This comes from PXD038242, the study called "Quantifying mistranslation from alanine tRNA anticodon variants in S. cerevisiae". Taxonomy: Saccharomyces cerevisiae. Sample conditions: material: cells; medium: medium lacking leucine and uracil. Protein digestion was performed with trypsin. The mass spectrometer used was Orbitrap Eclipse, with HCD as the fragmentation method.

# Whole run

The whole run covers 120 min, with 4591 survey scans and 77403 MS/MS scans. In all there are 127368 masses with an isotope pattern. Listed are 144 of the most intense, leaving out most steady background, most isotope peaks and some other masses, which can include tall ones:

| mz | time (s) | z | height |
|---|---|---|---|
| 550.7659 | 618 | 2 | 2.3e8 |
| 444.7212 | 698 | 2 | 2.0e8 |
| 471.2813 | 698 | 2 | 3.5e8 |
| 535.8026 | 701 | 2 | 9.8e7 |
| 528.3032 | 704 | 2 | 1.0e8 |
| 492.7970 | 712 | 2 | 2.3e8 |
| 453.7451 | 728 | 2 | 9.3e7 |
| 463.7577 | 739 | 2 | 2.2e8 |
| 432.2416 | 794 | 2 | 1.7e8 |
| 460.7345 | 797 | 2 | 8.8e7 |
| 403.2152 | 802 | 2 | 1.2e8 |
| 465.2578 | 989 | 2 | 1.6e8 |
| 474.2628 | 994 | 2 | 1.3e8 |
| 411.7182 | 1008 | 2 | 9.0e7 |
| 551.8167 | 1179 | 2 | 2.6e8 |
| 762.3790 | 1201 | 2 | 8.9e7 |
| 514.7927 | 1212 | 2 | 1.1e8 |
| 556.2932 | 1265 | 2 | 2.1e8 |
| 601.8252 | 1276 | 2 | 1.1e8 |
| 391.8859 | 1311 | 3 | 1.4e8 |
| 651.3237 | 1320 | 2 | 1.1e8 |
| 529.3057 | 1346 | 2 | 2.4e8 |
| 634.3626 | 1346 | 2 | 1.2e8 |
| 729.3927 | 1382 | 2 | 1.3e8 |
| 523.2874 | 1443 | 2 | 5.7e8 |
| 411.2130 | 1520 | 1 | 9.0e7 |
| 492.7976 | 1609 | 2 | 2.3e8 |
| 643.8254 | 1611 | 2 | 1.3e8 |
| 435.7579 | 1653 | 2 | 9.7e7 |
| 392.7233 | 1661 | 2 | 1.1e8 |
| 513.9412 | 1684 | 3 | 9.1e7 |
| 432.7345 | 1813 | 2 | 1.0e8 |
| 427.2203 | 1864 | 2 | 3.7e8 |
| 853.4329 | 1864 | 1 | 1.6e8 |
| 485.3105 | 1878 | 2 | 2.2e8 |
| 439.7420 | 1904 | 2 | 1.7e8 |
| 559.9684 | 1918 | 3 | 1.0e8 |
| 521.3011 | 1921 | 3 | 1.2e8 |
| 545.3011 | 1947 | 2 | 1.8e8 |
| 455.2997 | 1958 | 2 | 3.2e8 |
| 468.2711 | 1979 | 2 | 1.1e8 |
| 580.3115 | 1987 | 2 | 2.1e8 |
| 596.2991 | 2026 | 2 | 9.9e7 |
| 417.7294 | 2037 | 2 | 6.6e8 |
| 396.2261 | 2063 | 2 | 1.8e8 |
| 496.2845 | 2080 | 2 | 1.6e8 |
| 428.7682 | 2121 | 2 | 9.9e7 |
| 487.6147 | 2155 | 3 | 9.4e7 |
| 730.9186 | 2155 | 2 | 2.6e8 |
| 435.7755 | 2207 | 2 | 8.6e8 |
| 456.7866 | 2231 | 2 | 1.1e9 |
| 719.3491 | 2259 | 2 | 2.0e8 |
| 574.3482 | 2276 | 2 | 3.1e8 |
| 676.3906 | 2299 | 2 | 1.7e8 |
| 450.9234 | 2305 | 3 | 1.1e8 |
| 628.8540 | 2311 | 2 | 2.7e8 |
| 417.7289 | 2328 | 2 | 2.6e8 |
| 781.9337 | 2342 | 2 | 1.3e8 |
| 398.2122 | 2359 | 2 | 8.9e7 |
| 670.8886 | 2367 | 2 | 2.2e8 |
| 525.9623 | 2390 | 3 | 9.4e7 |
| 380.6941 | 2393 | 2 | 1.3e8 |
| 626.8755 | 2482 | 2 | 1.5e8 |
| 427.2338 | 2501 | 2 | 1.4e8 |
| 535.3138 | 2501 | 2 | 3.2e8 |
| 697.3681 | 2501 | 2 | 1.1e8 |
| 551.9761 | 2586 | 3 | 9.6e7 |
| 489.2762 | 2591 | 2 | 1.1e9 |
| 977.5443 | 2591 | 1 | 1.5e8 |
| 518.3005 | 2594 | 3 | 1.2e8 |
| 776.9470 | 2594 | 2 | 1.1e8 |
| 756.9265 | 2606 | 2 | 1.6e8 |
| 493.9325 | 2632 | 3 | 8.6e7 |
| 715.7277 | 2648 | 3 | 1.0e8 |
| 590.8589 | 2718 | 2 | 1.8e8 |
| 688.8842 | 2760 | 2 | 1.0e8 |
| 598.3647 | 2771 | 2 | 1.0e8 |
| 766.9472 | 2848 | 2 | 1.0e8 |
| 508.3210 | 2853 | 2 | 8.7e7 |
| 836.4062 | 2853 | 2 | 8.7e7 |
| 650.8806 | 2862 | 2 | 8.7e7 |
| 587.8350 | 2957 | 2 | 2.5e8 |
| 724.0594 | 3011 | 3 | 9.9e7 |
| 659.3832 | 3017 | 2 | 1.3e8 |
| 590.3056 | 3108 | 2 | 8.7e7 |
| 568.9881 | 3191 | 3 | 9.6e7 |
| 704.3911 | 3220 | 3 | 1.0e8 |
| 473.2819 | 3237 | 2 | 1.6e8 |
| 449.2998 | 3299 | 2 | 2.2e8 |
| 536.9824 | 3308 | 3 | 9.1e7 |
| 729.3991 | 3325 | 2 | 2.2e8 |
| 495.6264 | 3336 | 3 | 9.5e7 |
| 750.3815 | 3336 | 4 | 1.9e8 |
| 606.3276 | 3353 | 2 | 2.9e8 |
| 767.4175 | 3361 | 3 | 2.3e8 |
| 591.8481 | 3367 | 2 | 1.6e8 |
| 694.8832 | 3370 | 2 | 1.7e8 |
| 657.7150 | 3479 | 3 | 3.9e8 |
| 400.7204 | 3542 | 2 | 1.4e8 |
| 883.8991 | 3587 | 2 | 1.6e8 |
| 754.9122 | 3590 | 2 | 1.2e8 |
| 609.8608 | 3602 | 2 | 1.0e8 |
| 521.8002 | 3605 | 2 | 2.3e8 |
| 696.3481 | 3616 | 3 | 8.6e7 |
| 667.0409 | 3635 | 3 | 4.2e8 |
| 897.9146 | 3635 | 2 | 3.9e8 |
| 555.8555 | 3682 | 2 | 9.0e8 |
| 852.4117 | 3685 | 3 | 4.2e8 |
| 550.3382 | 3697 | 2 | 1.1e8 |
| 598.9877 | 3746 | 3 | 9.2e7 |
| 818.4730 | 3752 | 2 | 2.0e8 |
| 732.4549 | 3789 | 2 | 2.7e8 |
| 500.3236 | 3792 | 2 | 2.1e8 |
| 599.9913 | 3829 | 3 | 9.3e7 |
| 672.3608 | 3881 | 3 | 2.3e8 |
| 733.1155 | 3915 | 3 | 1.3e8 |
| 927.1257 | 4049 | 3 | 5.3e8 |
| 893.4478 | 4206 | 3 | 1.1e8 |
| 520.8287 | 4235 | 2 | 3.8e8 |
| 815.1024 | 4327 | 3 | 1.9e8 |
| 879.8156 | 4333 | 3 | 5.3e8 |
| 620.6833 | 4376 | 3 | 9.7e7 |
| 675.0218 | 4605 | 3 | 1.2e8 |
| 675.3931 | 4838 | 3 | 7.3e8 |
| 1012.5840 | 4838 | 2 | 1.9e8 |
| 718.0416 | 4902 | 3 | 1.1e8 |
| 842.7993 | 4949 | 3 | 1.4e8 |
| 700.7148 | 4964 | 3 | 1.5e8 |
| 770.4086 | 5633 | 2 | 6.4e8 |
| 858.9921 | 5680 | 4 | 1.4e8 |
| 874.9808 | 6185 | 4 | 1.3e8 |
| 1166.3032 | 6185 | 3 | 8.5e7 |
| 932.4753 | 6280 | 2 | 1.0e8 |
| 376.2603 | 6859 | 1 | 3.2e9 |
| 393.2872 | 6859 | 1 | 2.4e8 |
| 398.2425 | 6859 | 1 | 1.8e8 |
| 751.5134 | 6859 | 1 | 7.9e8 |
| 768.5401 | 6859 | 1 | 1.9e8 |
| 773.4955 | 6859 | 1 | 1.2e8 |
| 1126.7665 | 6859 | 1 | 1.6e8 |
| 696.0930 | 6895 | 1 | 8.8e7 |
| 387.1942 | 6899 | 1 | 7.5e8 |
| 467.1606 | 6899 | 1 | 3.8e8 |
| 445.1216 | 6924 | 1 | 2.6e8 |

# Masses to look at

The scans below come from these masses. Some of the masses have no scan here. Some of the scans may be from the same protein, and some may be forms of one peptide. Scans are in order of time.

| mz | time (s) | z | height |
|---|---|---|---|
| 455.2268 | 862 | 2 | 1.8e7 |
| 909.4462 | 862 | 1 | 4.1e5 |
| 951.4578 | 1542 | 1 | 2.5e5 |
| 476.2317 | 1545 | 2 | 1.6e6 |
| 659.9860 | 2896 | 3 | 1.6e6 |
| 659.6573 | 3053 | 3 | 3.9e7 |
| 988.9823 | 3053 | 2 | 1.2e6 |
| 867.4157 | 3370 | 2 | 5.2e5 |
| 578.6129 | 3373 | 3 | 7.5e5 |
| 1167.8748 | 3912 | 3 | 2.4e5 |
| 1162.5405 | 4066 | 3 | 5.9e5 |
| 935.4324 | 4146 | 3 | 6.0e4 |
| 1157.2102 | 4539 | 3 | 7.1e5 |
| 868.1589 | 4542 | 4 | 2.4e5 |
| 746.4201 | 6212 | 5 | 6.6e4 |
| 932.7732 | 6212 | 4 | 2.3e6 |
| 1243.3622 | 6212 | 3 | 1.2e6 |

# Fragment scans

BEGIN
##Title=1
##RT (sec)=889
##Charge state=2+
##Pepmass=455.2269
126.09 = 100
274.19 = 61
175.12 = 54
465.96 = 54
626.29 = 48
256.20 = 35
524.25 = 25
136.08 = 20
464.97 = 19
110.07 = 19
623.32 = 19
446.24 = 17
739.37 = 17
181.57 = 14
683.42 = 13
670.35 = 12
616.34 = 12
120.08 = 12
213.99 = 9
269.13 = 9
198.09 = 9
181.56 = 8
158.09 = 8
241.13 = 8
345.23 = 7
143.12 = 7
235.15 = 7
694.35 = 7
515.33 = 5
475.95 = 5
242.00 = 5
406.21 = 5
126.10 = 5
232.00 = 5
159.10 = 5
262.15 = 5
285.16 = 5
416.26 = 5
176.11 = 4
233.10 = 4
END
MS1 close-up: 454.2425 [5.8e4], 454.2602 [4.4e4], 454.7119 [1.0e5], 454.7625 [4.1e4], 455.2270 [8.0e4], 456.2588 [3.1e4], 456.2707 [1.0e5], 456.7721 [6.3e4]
Sequence: GGTAVAYDR (confidence 99%)
Peak assignments: 136.08 Y immonium, 158.09 y1-NH3, 175.12 y1, 198.09 b3-H2O, 269.13 b4-H2O, 524.25 y4, 623.32 y5, 694.35 y6

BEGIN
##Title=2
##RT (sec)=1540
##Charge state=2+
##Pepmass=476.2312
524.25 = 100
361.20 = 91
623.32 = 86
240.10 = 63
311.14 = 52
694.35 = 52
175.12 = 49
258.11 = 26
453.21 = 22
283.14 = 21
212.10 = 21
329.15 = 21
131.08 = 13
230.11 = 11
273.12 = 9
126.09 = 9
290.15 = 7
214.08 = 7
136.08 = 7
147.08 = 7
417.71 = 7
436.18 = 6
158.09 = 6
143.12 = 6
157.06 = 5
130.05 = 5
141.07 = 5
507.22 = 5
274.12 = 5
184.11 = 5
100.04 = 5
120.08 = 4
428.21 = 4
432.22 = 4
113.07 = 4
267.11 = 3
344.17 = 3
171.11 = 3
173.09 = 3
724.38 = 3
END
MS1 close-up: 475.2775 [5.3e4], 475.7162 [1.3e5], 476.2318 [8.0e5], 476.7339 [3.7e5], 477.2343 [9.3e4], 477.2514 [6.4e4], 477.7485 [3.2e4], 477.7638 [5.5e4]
Against scan 1, the neutral mass is about 42.01 Da heavier. Shared peaks include scan 1's y1, y4, y5 and y6.
Sequence: (+42.01)-GGTAVAYDR (confidence 90%)
Peak assignments: 100.04 b1, 136.08 Y immonium, 143.12 int AV-CO, 157.06 b2, 158.09 y1-NH3, 171.11 int AV, 173.09 int TA, 175.12 y1, 230.11 a3, 240.10 b3-H2O, 258.11 b3, 273.12 y2-NH3, 290.15 y2, 311.14 b4-H2O, 329.15 b4, 417.71 y8-H2O 2+, 428.21 b5, 436.18 y3-NH3, 453.21 y3, 507.22 y4-NH3, 524.25 y4, 623.32 y5, 694.35 y6

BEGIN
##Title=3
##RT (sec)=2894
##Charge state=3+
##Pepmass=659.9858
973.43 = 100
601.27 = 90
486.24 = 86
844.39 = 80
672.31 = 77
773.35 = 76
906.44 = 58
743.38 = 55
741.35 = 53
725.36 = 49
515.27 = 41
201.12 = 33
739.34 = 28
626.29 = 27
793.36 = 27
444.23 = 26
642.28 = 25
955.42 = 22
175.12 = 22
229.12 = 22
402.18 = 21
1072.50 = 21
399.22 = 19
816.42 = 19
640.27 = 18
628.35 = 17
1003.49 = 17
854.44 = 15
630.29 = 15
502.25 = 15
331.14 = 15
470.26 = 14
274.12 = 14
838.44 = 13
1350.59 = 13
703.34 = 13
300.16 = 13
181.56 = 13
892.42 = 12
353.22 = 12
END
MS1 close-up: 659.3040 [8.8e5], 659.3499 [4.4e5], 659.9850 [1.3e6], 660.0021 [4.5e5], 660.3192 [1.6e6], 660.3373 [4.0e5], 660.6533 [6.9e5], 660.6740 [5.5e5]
Sequence: IC(+57.02)K(+42.01)AIDYVEATAN(+0.98)SHSR (confidence 90%)
Peak assignments: 175.12 y1, 201.12 int ID-CO, 229.12 int ID, 274.12 b2, 300.16 int AID, 331.14 int C(+57.02)K(+42.01), 402.18 int C(+57.02)K(+42.01)A, 444.23 b3, 470.26 int K(+42.01)AID, 486.24 y4, 515.27 b4, 601.27 y5, 628.35 b5, 672.31 y6, 725.36 b6-H2O, 743.38 b6, 773.35 y7, 844.39 y8, 906.44 b7, 955.42 y9-H2O, 973.43 y9, 1072.50 y10, 1350.59 y12

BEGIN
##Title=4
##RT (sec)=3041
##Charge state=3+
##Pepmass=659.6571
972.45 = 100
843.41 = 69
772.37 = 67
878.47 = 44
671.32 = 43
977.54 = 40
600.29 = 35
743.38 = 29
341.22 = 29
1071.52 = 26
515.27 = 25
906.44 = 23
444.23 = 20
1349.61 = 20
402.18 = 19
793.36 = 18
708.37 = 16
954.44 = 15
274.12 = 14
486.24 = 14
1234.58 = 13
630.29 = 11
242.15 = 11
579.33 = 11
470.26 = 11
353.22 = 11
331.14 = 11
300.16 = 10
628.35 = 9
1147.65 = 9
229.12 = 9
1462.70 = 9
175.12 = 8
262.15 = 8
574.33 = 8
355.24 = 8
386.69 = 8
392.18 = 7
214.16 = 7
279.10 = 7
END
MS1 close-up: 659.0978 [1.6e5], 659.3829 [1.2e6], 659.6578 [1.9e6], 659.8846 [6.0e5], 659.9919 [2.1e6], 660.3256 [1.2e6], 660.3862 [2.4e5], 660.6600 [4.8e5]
Compared with scan 3, this peptide measures about 0.99 Da lighter. Shared peaks include scan 3's b2, b3, b4, b5, b6, b7, y1 and y4. Shifted by that mass: scan 3's y5 to 600.29, y6 to 671.32, y7 to 772.37, y8 to 843.41, y9 to 972.45.
Sequence: IC(+57.02)K(+42.01)AIDYVEATANSHSR (confidence 95%)
Peak assignments: 175.12 y1, 214.16 int K(+42.01)A-CO, 229.12 int ID, 242.15 int K(+42.01)A, 262.15 y2, 274.12 b2, 279.10 int DY, 300.16 int AID, 331.14 int C(+57.02)K(+42.01), 355.24 int K(+42.01)AI, 386.69 y7 2+, 392.18 int IDY, 402.18 int C(+57.02)K(+42.01)A, 444.23 b3, 470.26 int K(+42.01)AID, 486.24 y4, 515.27 b4, 600.29 y5, 628.35 b5, 671.32 y6, 743.38 b6, 772.37 y7, 843.41 y8, 906.44 b7, 954.44 y9-H2O, 972.45 y9, 1071.52 y10, 1234.58 y11, 1349.61 y12, 1462.70 y13

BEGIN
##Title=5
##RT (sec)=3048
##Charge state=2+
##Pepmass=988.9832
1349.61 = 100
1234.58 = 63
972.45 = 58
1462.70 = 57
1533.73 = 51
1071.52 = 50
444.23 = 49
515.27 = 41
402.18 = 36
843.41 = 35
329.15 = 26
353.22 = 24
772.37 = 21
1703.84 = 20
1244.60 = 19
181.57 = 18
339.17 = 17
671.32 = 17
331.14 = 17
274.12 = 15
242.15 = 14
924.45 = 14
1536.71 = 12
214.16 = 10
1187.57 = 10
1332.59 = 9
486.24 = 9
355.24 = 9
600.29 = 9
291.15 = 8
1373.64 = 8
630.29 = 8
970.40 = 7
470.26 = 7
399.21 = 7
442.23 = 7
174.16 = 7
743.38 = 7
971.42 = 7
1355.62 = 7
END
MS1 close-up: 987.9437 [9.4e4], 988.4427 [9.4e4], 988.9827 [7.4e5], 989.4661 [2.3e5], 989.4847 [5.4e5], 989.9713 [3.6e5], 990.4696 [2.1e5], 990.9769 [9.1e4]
The same neutral mass as scan 4, in a different charge state and at about the same time. Recurring here: that scan's y6, y7, y8, y9, y10, y11, y12 and y13.
Sequence: IC(+57.02)K(+42.01)AIDYVEATANSHSR (confidence 99%)
Peak assignments: 214.16 int K(+42.01)A-CO, 242.15 int K(+42.01)A, 274.12 b2, 331.14 int C(+57.02)K(+42.01), 355.24 int K(+42.01)AI, 399.21 y3, 402.18 int C(+57.02)K(+42.01)A, 444.23 b3, 470.26 int K(+42.01)AID, 486.24 y4, 515.27 b4, 600.29 y5, 671.32 y6, 743.38 b6, 772.37 y7, 843.41 y8, 972.45 y9, 1071.52 y10, 1187.57 b10-H2O, 1234.58 y11, 1332.59 y12-NH3, 1349.61 y12, 1462.70 y13, 1533.73 y14, 1703.84 y15

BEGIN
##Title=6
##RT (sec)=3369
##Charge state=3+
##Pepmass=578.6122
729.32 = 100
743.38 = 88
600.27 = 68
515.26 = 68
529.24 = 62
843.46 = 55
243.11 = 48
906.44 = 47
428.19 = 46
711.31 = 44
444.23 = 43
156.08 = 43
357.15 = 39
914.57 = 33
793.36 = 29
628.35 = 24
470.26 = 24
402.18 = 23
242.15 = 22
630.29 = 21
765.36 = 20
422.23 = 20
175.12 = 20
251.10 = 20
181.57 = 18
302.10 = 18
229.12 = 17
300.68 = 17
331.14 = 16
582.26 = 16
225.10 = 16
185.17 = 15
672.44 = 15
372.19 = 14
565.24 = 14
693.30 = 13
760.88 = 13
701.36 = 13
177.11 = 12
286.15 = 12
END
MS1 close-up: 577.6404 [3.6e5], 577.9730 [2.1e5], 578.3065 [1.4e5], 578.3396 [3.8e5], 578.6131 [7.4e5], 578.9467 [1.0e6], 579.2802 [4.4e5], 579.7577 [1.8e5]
Relative to scan 4, this peptide measures about 243.13 Da lighter. Shared peaks include scan 4's b3, b4, b5, b6 and b7. Moved by the same mass: that scan's y4 to 243.11 (y2 here), y5 to 357.15 (y3 here), y6 to 428.19 (y4 here), y7 to 529.24 (y5 here), y8 to 600.27 (y6 here).
Sequence: IC(+57.02)K(+42.01)AIDYVEATANSH (confidence 70%); else (+42.01)-IC(+57.02)KAIDYVEATANSH (confidence 25%)
Peak assignments, taking the likeliest candidate: 156.08 y1, 225.10 y2-H2O, 229.12 int ID, 242.15 int K(+42.01)A, 243.11 y2, 331.14 int C(+57.02)K(+42.01), 357.15 y3, 372.19 b6 2+, 402.18 int C(+57.02)K(+42.01)A, 428.19 y4, 444.23 b3, 470.26 int K(+42.01)AID, 515.26 b4, 529.24 y5, 582.26 y6-H2O, 600.27 y6, 628.35 b5, 711.31 y7-H2O, 729.32 y7, 743.38 b6, 906.44 b7

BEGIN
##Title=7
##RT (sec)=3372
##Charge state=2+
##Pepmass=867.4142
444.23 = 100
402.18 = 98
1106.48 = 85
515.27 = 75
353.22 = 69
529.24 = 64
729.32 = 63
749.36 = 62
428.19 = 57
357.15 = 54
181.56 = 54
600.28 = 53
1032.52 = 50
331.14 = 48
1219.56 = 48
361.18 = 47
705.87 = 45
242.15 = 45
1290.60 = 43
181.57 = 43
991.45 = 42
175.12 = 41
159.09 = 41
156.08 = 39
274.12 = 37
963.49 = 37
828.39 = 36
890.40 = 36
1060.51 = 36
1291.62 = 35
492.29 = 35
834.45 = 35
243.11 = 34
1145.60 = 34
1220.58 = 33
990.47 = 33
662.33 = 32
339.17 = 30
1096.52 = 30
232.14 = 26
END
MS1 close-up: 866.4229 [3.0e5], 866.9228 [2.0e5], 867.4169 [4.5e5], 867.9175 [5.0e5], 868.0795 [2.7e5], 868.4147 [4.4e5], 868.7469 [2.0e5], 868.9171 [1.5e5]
Compared with scan 4, the neutral mass is about 243.14 Da lighter. The peaks in common include scan 4's b2, b3 and b4. Moved by the same mass: scan 4's y4 to 243.11 (y2 here), y5 to 357.15 (y3 here), y6 to 428.19 (y4 here), y7 to 529.24 (y5 here), y8 to 600.28 (y6 here).
Sequence: IC(+57.02)K(+42.01)AIDYVEATANSH (confidence 99%)
Peak assignments: 156.08 y1, 242.15 int K(+42.01)A, 243.11 y2, 274.12 b2, 331.14 int C(+57.02)K(+42.01), 357.15 y3, 402.18 int C(+57.02)K(+42.01)A, 428.19 y4, 444.23 b3, 515.27 b4, 529.24 y5, 600.28 y6, 729.32 y7, 828.39 y8, 991.45 y9, 1106.48 y10, 1219.56 y11, 1290.60 y12

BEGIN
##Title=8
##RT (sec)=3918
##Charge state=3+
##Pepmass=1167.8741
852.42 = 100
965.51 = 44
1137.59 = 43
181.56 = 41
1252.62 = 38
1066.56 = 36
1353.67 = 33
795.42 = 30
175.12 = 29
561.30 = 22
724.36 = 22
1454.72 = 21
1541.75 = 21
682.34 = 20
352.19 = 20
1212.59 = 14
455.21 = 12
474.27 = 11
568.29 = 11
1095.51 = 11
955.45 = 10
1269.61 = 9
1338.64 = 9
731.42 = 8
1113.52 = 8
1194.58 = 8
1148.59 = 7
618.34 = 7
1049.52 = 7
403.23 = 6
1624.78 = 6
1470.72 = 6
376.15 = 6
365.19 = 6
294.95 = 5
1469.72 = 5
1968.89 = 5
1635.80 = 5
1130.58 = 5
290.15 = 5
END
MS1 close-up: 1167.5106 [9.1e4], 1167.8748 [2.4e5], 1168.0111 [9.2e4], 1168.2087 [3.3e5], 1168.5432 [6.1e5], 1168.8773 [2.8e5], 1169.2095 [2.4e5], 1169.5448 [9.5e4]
Sequence: M(+15.99)K(+42.01)HLNIC(+57.02)GTVGSIDNDM(+15.99)STTDATIGAYSALDR (confidence 98%)
Peak assignments: 175.12 y1, 290.15 y2, 365.19 int HLN, 403.23 y3, 455.21 b3, 474.27 y4, 561.30 y5, 568.29 b4, 618.34 b5-CH4SO, 682.34 b5, 724.36 y6, 731.42 b6-CH4SO, 795.42 b6, 852.42 y8, 955.45 b7, 965.51 y9, 1049.52 y10-NH3, 1066.56 y10, 1095.51 b9-H2O, 1113.52 b9, 1137.59 y11, 1148.59 b10-CH4SO, 1194.58 b10-H2O, 1212.59 b10, 1252.62 y12, 1269.61 b11, 1338.64 b12-H2O, 1353.67 y13, 1454.72 y14, 1469.72 b13, 1470.72 b13 isotope, 1541.75 y15, 1624.78 y16-CH4SO, 1968.89 y19-CH4SO

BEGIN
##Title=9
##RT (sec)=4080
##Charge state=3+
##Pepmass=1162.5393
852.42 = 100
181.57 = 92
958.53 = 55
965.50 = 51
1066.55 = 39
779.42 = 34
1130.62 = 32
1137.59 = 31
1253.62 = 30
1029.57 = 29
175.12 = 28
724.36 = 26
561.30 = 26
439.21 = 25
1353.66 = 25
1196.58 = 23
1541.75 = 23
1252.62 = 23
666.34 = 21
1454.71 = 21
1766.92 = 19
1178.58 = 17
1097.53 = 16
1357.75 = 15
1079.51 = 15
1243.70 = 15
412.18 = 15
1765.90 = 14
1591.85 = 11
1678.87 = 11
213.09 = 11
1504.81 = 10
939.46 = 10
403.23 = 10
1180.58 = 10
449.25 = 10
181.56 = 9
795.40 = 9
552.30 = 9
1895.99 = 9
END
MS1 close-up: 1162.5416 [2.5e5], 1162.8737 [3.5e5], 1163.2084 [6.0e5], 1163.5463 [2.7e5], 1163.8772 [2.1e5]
Against scan 8, this peptide measures about 16.00 Da lighter. Recurring here: scan 8's y8, y9, y10, y11, y12, y13, y14 and y15. Moved by the same mass: scan 8's b3 to 439.21, b4 to 552.30, b5 to 666.34, b6 to 779.42, b7 to 939.46.
Sequence: MK(+42.01)HLNIC(+57.02)GTVGSIDNDM(+15.99)STTDATIGAYSALDR (confidence 99%)
Peak assignments: 175.12 y1, 403.23 y3, 439.21 b3, 552.30 b4, 561.30 y5, 666.34 b5, 724.36 y6, 779.42 b6, 795.40 y7, 852.42 y8, 939.46 b7, 965.50 y9, 1066.55 y10, 1079.51 b9-H2O, 1097.53 b9, 1137.59 y11, 1178.58 b10-H2O, 1196.58 b10, 1252.62 y12, 1253.62 b11, 1353.66 y13, 1454.71 y14, 1541.75 y15
Another precursor seems to contribute: FPDAQSSSFNLTAPTTASNLVR [z=2] - 958.53 y9, 1029.57 y10, 1130.62 y11, 1243.70 y12, 1357.75 y13, 1504.81 y14, 1591.85 y15, 1678.87 y16, 1765.90 y17

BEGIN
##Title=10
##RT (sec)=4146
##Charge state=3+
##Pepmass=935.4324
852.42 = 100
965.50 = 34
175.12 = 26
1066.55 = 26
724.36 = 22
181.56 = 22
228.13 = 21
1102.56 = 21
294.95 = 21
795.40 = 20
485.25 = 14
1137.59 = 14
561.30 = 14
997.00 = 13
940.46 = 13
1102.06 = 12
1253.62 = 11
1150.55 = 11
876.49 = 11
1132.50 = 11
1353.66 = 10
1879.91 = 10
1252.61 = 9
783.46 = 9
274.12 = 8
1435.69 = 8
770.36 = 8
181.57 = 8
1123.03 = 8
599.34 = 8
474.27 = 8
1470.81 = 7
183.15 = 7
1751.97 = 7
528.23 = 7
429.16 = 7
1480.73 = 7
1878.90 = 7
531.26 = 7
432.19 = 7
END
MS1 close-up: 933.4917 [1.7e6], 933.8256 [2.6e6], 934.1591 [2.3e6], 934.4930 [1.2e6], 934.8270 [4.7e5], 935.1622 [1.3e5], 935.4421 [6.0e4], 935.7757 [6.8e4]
Relative to scan 9, the neutral mass is about 681.32 Da lighter. Shared peaks include scan 9's y6, y7, y8, y9, y10, y11, y12 and y13.
Sequence: IC(+57.02)GTVGSIDNDMSTTDATIGAYSALDR (confidence 99%)
Peak assignments: 175.12 y1, 274.12 b2, 432.19 b4, 474.27 y4, 531.26 b5, 561.30 y5, 724.36 y6, 795.40 y7, 852.42 y8, 965.50 y9, 1066.55 y10, 1132.50 b11, 1137.59 y11, 1252.61 y12, 1253.62 y12 isotope, 1353.66 y13

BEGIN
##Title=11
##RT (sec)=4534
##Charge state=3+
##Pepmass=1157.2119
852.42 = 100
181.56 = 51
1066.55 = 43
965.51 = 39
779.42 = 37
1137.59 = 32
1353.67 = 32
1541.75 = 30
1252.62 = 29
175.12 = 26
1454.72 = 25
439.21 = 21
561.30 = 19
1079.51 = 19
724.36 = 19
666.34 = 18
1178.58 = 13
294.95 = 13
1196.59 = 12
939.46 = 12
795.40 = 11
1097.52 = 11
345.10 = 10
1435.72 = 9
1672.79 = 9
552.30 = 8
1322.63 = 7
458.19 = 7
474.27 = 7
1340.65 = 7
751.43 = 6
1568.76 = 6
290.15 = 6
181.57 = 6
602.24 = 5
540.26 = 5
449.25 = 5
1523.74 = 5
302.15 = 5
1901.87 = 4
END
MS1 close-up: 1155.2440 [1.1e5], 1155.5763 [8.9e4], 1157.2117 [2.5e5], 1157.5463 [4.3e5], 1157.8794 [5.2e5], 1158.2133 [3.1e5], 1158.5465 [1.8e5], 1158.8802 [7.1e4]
Against scan 9, the neutral mass is about 15.98 Da lighter. Shared peaks include scan 9's y8, y9, y10, y11, y12, y13, y14 and y15.
Sequence: MK(+42.01)HLNIC(+57.02)GTVGSIDNDMSTTDATIGAYSALDR (confidence 99%)
Peak assignments: 175.12 y1, 290.15 y2, 302.15 b2, 345.10 int DND, 439.21 b3, 458.19 int IDND, 474.27 y4, 540.26 b9-H2O 2+, 552.30 b4, 561.30 y5, 666.34 b5, 724.36 y6, 751.43 a6, 779.42 b6, 795.40 y7, 852.42 y8, 939.46 b7, 965.51 y9, 1066.55 y10, 1079.51 b9-H2O, 1097.52 b9, 1137.59 y11, 1178.58 b10-H2O, 1196.59 b10, 1252.62 y12, 1322.63 b12-H2O, 1340.65 b12, 1353.67 y13, 1435.72 b13-H2O, 1454.72 y14, 1523.74 y15-H2O, 1541.75 y15, 1568.76 b14, 1672.79 y16, 1901.87 y18

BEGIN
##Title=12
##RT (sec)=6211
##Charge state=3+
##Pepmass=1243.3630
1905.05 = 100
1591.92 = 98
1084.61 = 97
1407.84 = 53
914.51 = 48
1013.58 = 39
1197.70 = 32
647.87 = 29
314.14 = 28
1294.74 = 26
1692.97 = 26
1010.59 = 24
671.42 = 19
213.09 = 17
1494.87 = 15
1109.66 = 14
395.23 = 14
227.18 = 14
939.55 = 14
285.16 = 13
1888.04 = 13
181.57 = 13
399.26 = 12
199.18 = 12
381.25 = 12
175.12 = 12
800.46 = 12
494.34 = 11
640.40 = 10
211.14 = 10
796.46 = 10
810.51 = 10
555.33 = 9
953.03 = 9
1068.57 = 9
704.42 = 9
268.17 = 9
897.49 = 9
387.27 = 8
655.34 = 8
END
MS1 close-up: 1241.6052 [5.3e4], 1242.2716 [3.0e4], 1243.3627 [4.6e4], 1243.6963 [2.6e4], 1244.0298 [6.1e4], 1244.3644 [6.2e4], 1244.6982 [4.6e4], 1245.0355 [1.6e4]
Sequence: ILATLQGLEAVNAVLESTPDTPSPLIAVNENK(+42.01)IVR (confidence 99%)
Peak assignments: 175.12 y1, 199.18 a2, 211.14 int PL, 213.09 int PD, 227.18 b2, 285.16 int NK(+42.01), 314.14 int TPD, 381.25 b4-H2O, 387.27 y3, 395.23 int PSPL, 399.26 b4, 494.34 b5-H2O, 640.40 b6, 671.42 y5, 704.42 y12 2+, 796.46 y14 2+, 800.46 y6, 810.51 b8, 914.51 y7, 939.55 b9, 953.03 y17 2+, 1010.59 b10, 1013.58 y8, 1084.61 y9, 1109.66 b11, 1197.70 y10, 1294.74 b13, 1407.84 y12, 1494.87 y13, 1591.92 y14, 1692.97 y15, 1888.04 y17-NH3, 1905.05 y17

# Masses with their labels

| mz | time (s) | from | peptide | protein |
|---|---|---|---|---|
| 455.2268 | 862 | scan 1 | GGTAVAYDR | PFK2 |
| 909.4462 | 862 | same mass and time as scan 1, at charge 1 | GGTAVAYDR | PFK2 |
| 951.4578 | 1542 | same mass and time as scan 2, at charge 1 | (+42.01)-GGTAVAYDR | PFK2 |
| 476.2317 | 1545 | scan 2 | (+42.01)-GGTAVAYDR | PFK2 |
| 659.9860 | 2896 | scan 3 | IC(+57.02)K(+42.01)AIDYVEATAN(+0.98)SHSR | PFK2 |
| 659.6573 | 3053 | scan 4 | IC(+57.02)K(+42.01)AIDYVEATANSHSR | PFK2 |
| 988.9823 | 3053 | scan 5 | IC(+57.02)K(+42.01)AIDYVEATANSHSR | PFK2 |
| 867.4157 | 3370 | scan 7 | IC(+57.02)K(+42.01)AIDYVEATANSH | PFK2 |
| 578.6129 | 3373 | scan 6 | IC(+57.02)K(+42.01)AIDYVEATANSH (site uncertain) | PFK2 |
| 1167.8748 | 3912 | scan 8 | M(+15.99)K(+42.01)HLNIC(+57.02)GTVGSIDNDM(+15.99)STTDATIGAYSALDR | PFK2 |
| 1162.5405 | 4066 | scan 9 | MK(+42.01)HLNIC(+57.02)GTVGSIDNDM(+15.99)STTDATIGAYSALDR | PFK2 |
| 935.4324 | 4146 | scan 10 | IC(+57.02)GTVGSIDNDMSTTDATIGAYSALDR | PFK2 |
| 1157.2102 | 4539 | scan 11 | MK(+42.01)HLNIC(+57.02)GTVGSIDNDMSTTDATIGAYSALDR | PFK2 |
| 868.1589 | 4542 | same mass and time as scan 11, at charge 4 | MK(+42.01)HLNIC(+57.02)GTVGSIDNDMSTTDATIGAYSALDR | PFK2 |
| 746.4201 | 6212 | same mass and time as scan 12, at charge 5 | ILATLQGLEAVNAVLESTPDTPSPLIAVNENK(+42.01)IVR | PFK2 |
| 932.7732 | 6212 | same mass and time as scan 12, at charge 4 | ILATLQGLEAVNAVLESTPDTPSPLIAVNENK(+42.01)IVR | PFK2 |
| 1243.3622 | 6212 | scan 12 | ILATLQGLEAVNAVLESTPDTPSPLIAVNENK(+42.01)IVR | PFK2 |

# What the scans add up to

- Scans 1, 2, 3, 4, 5, 6, 7, 8, 9, 10, 11 and 12: 6 peptides of ATP-dependent 6-phosphofructokinase subunit beta (PFK2, P16862). These scans cover residues 335-383 and 485-528 of its 959 residues.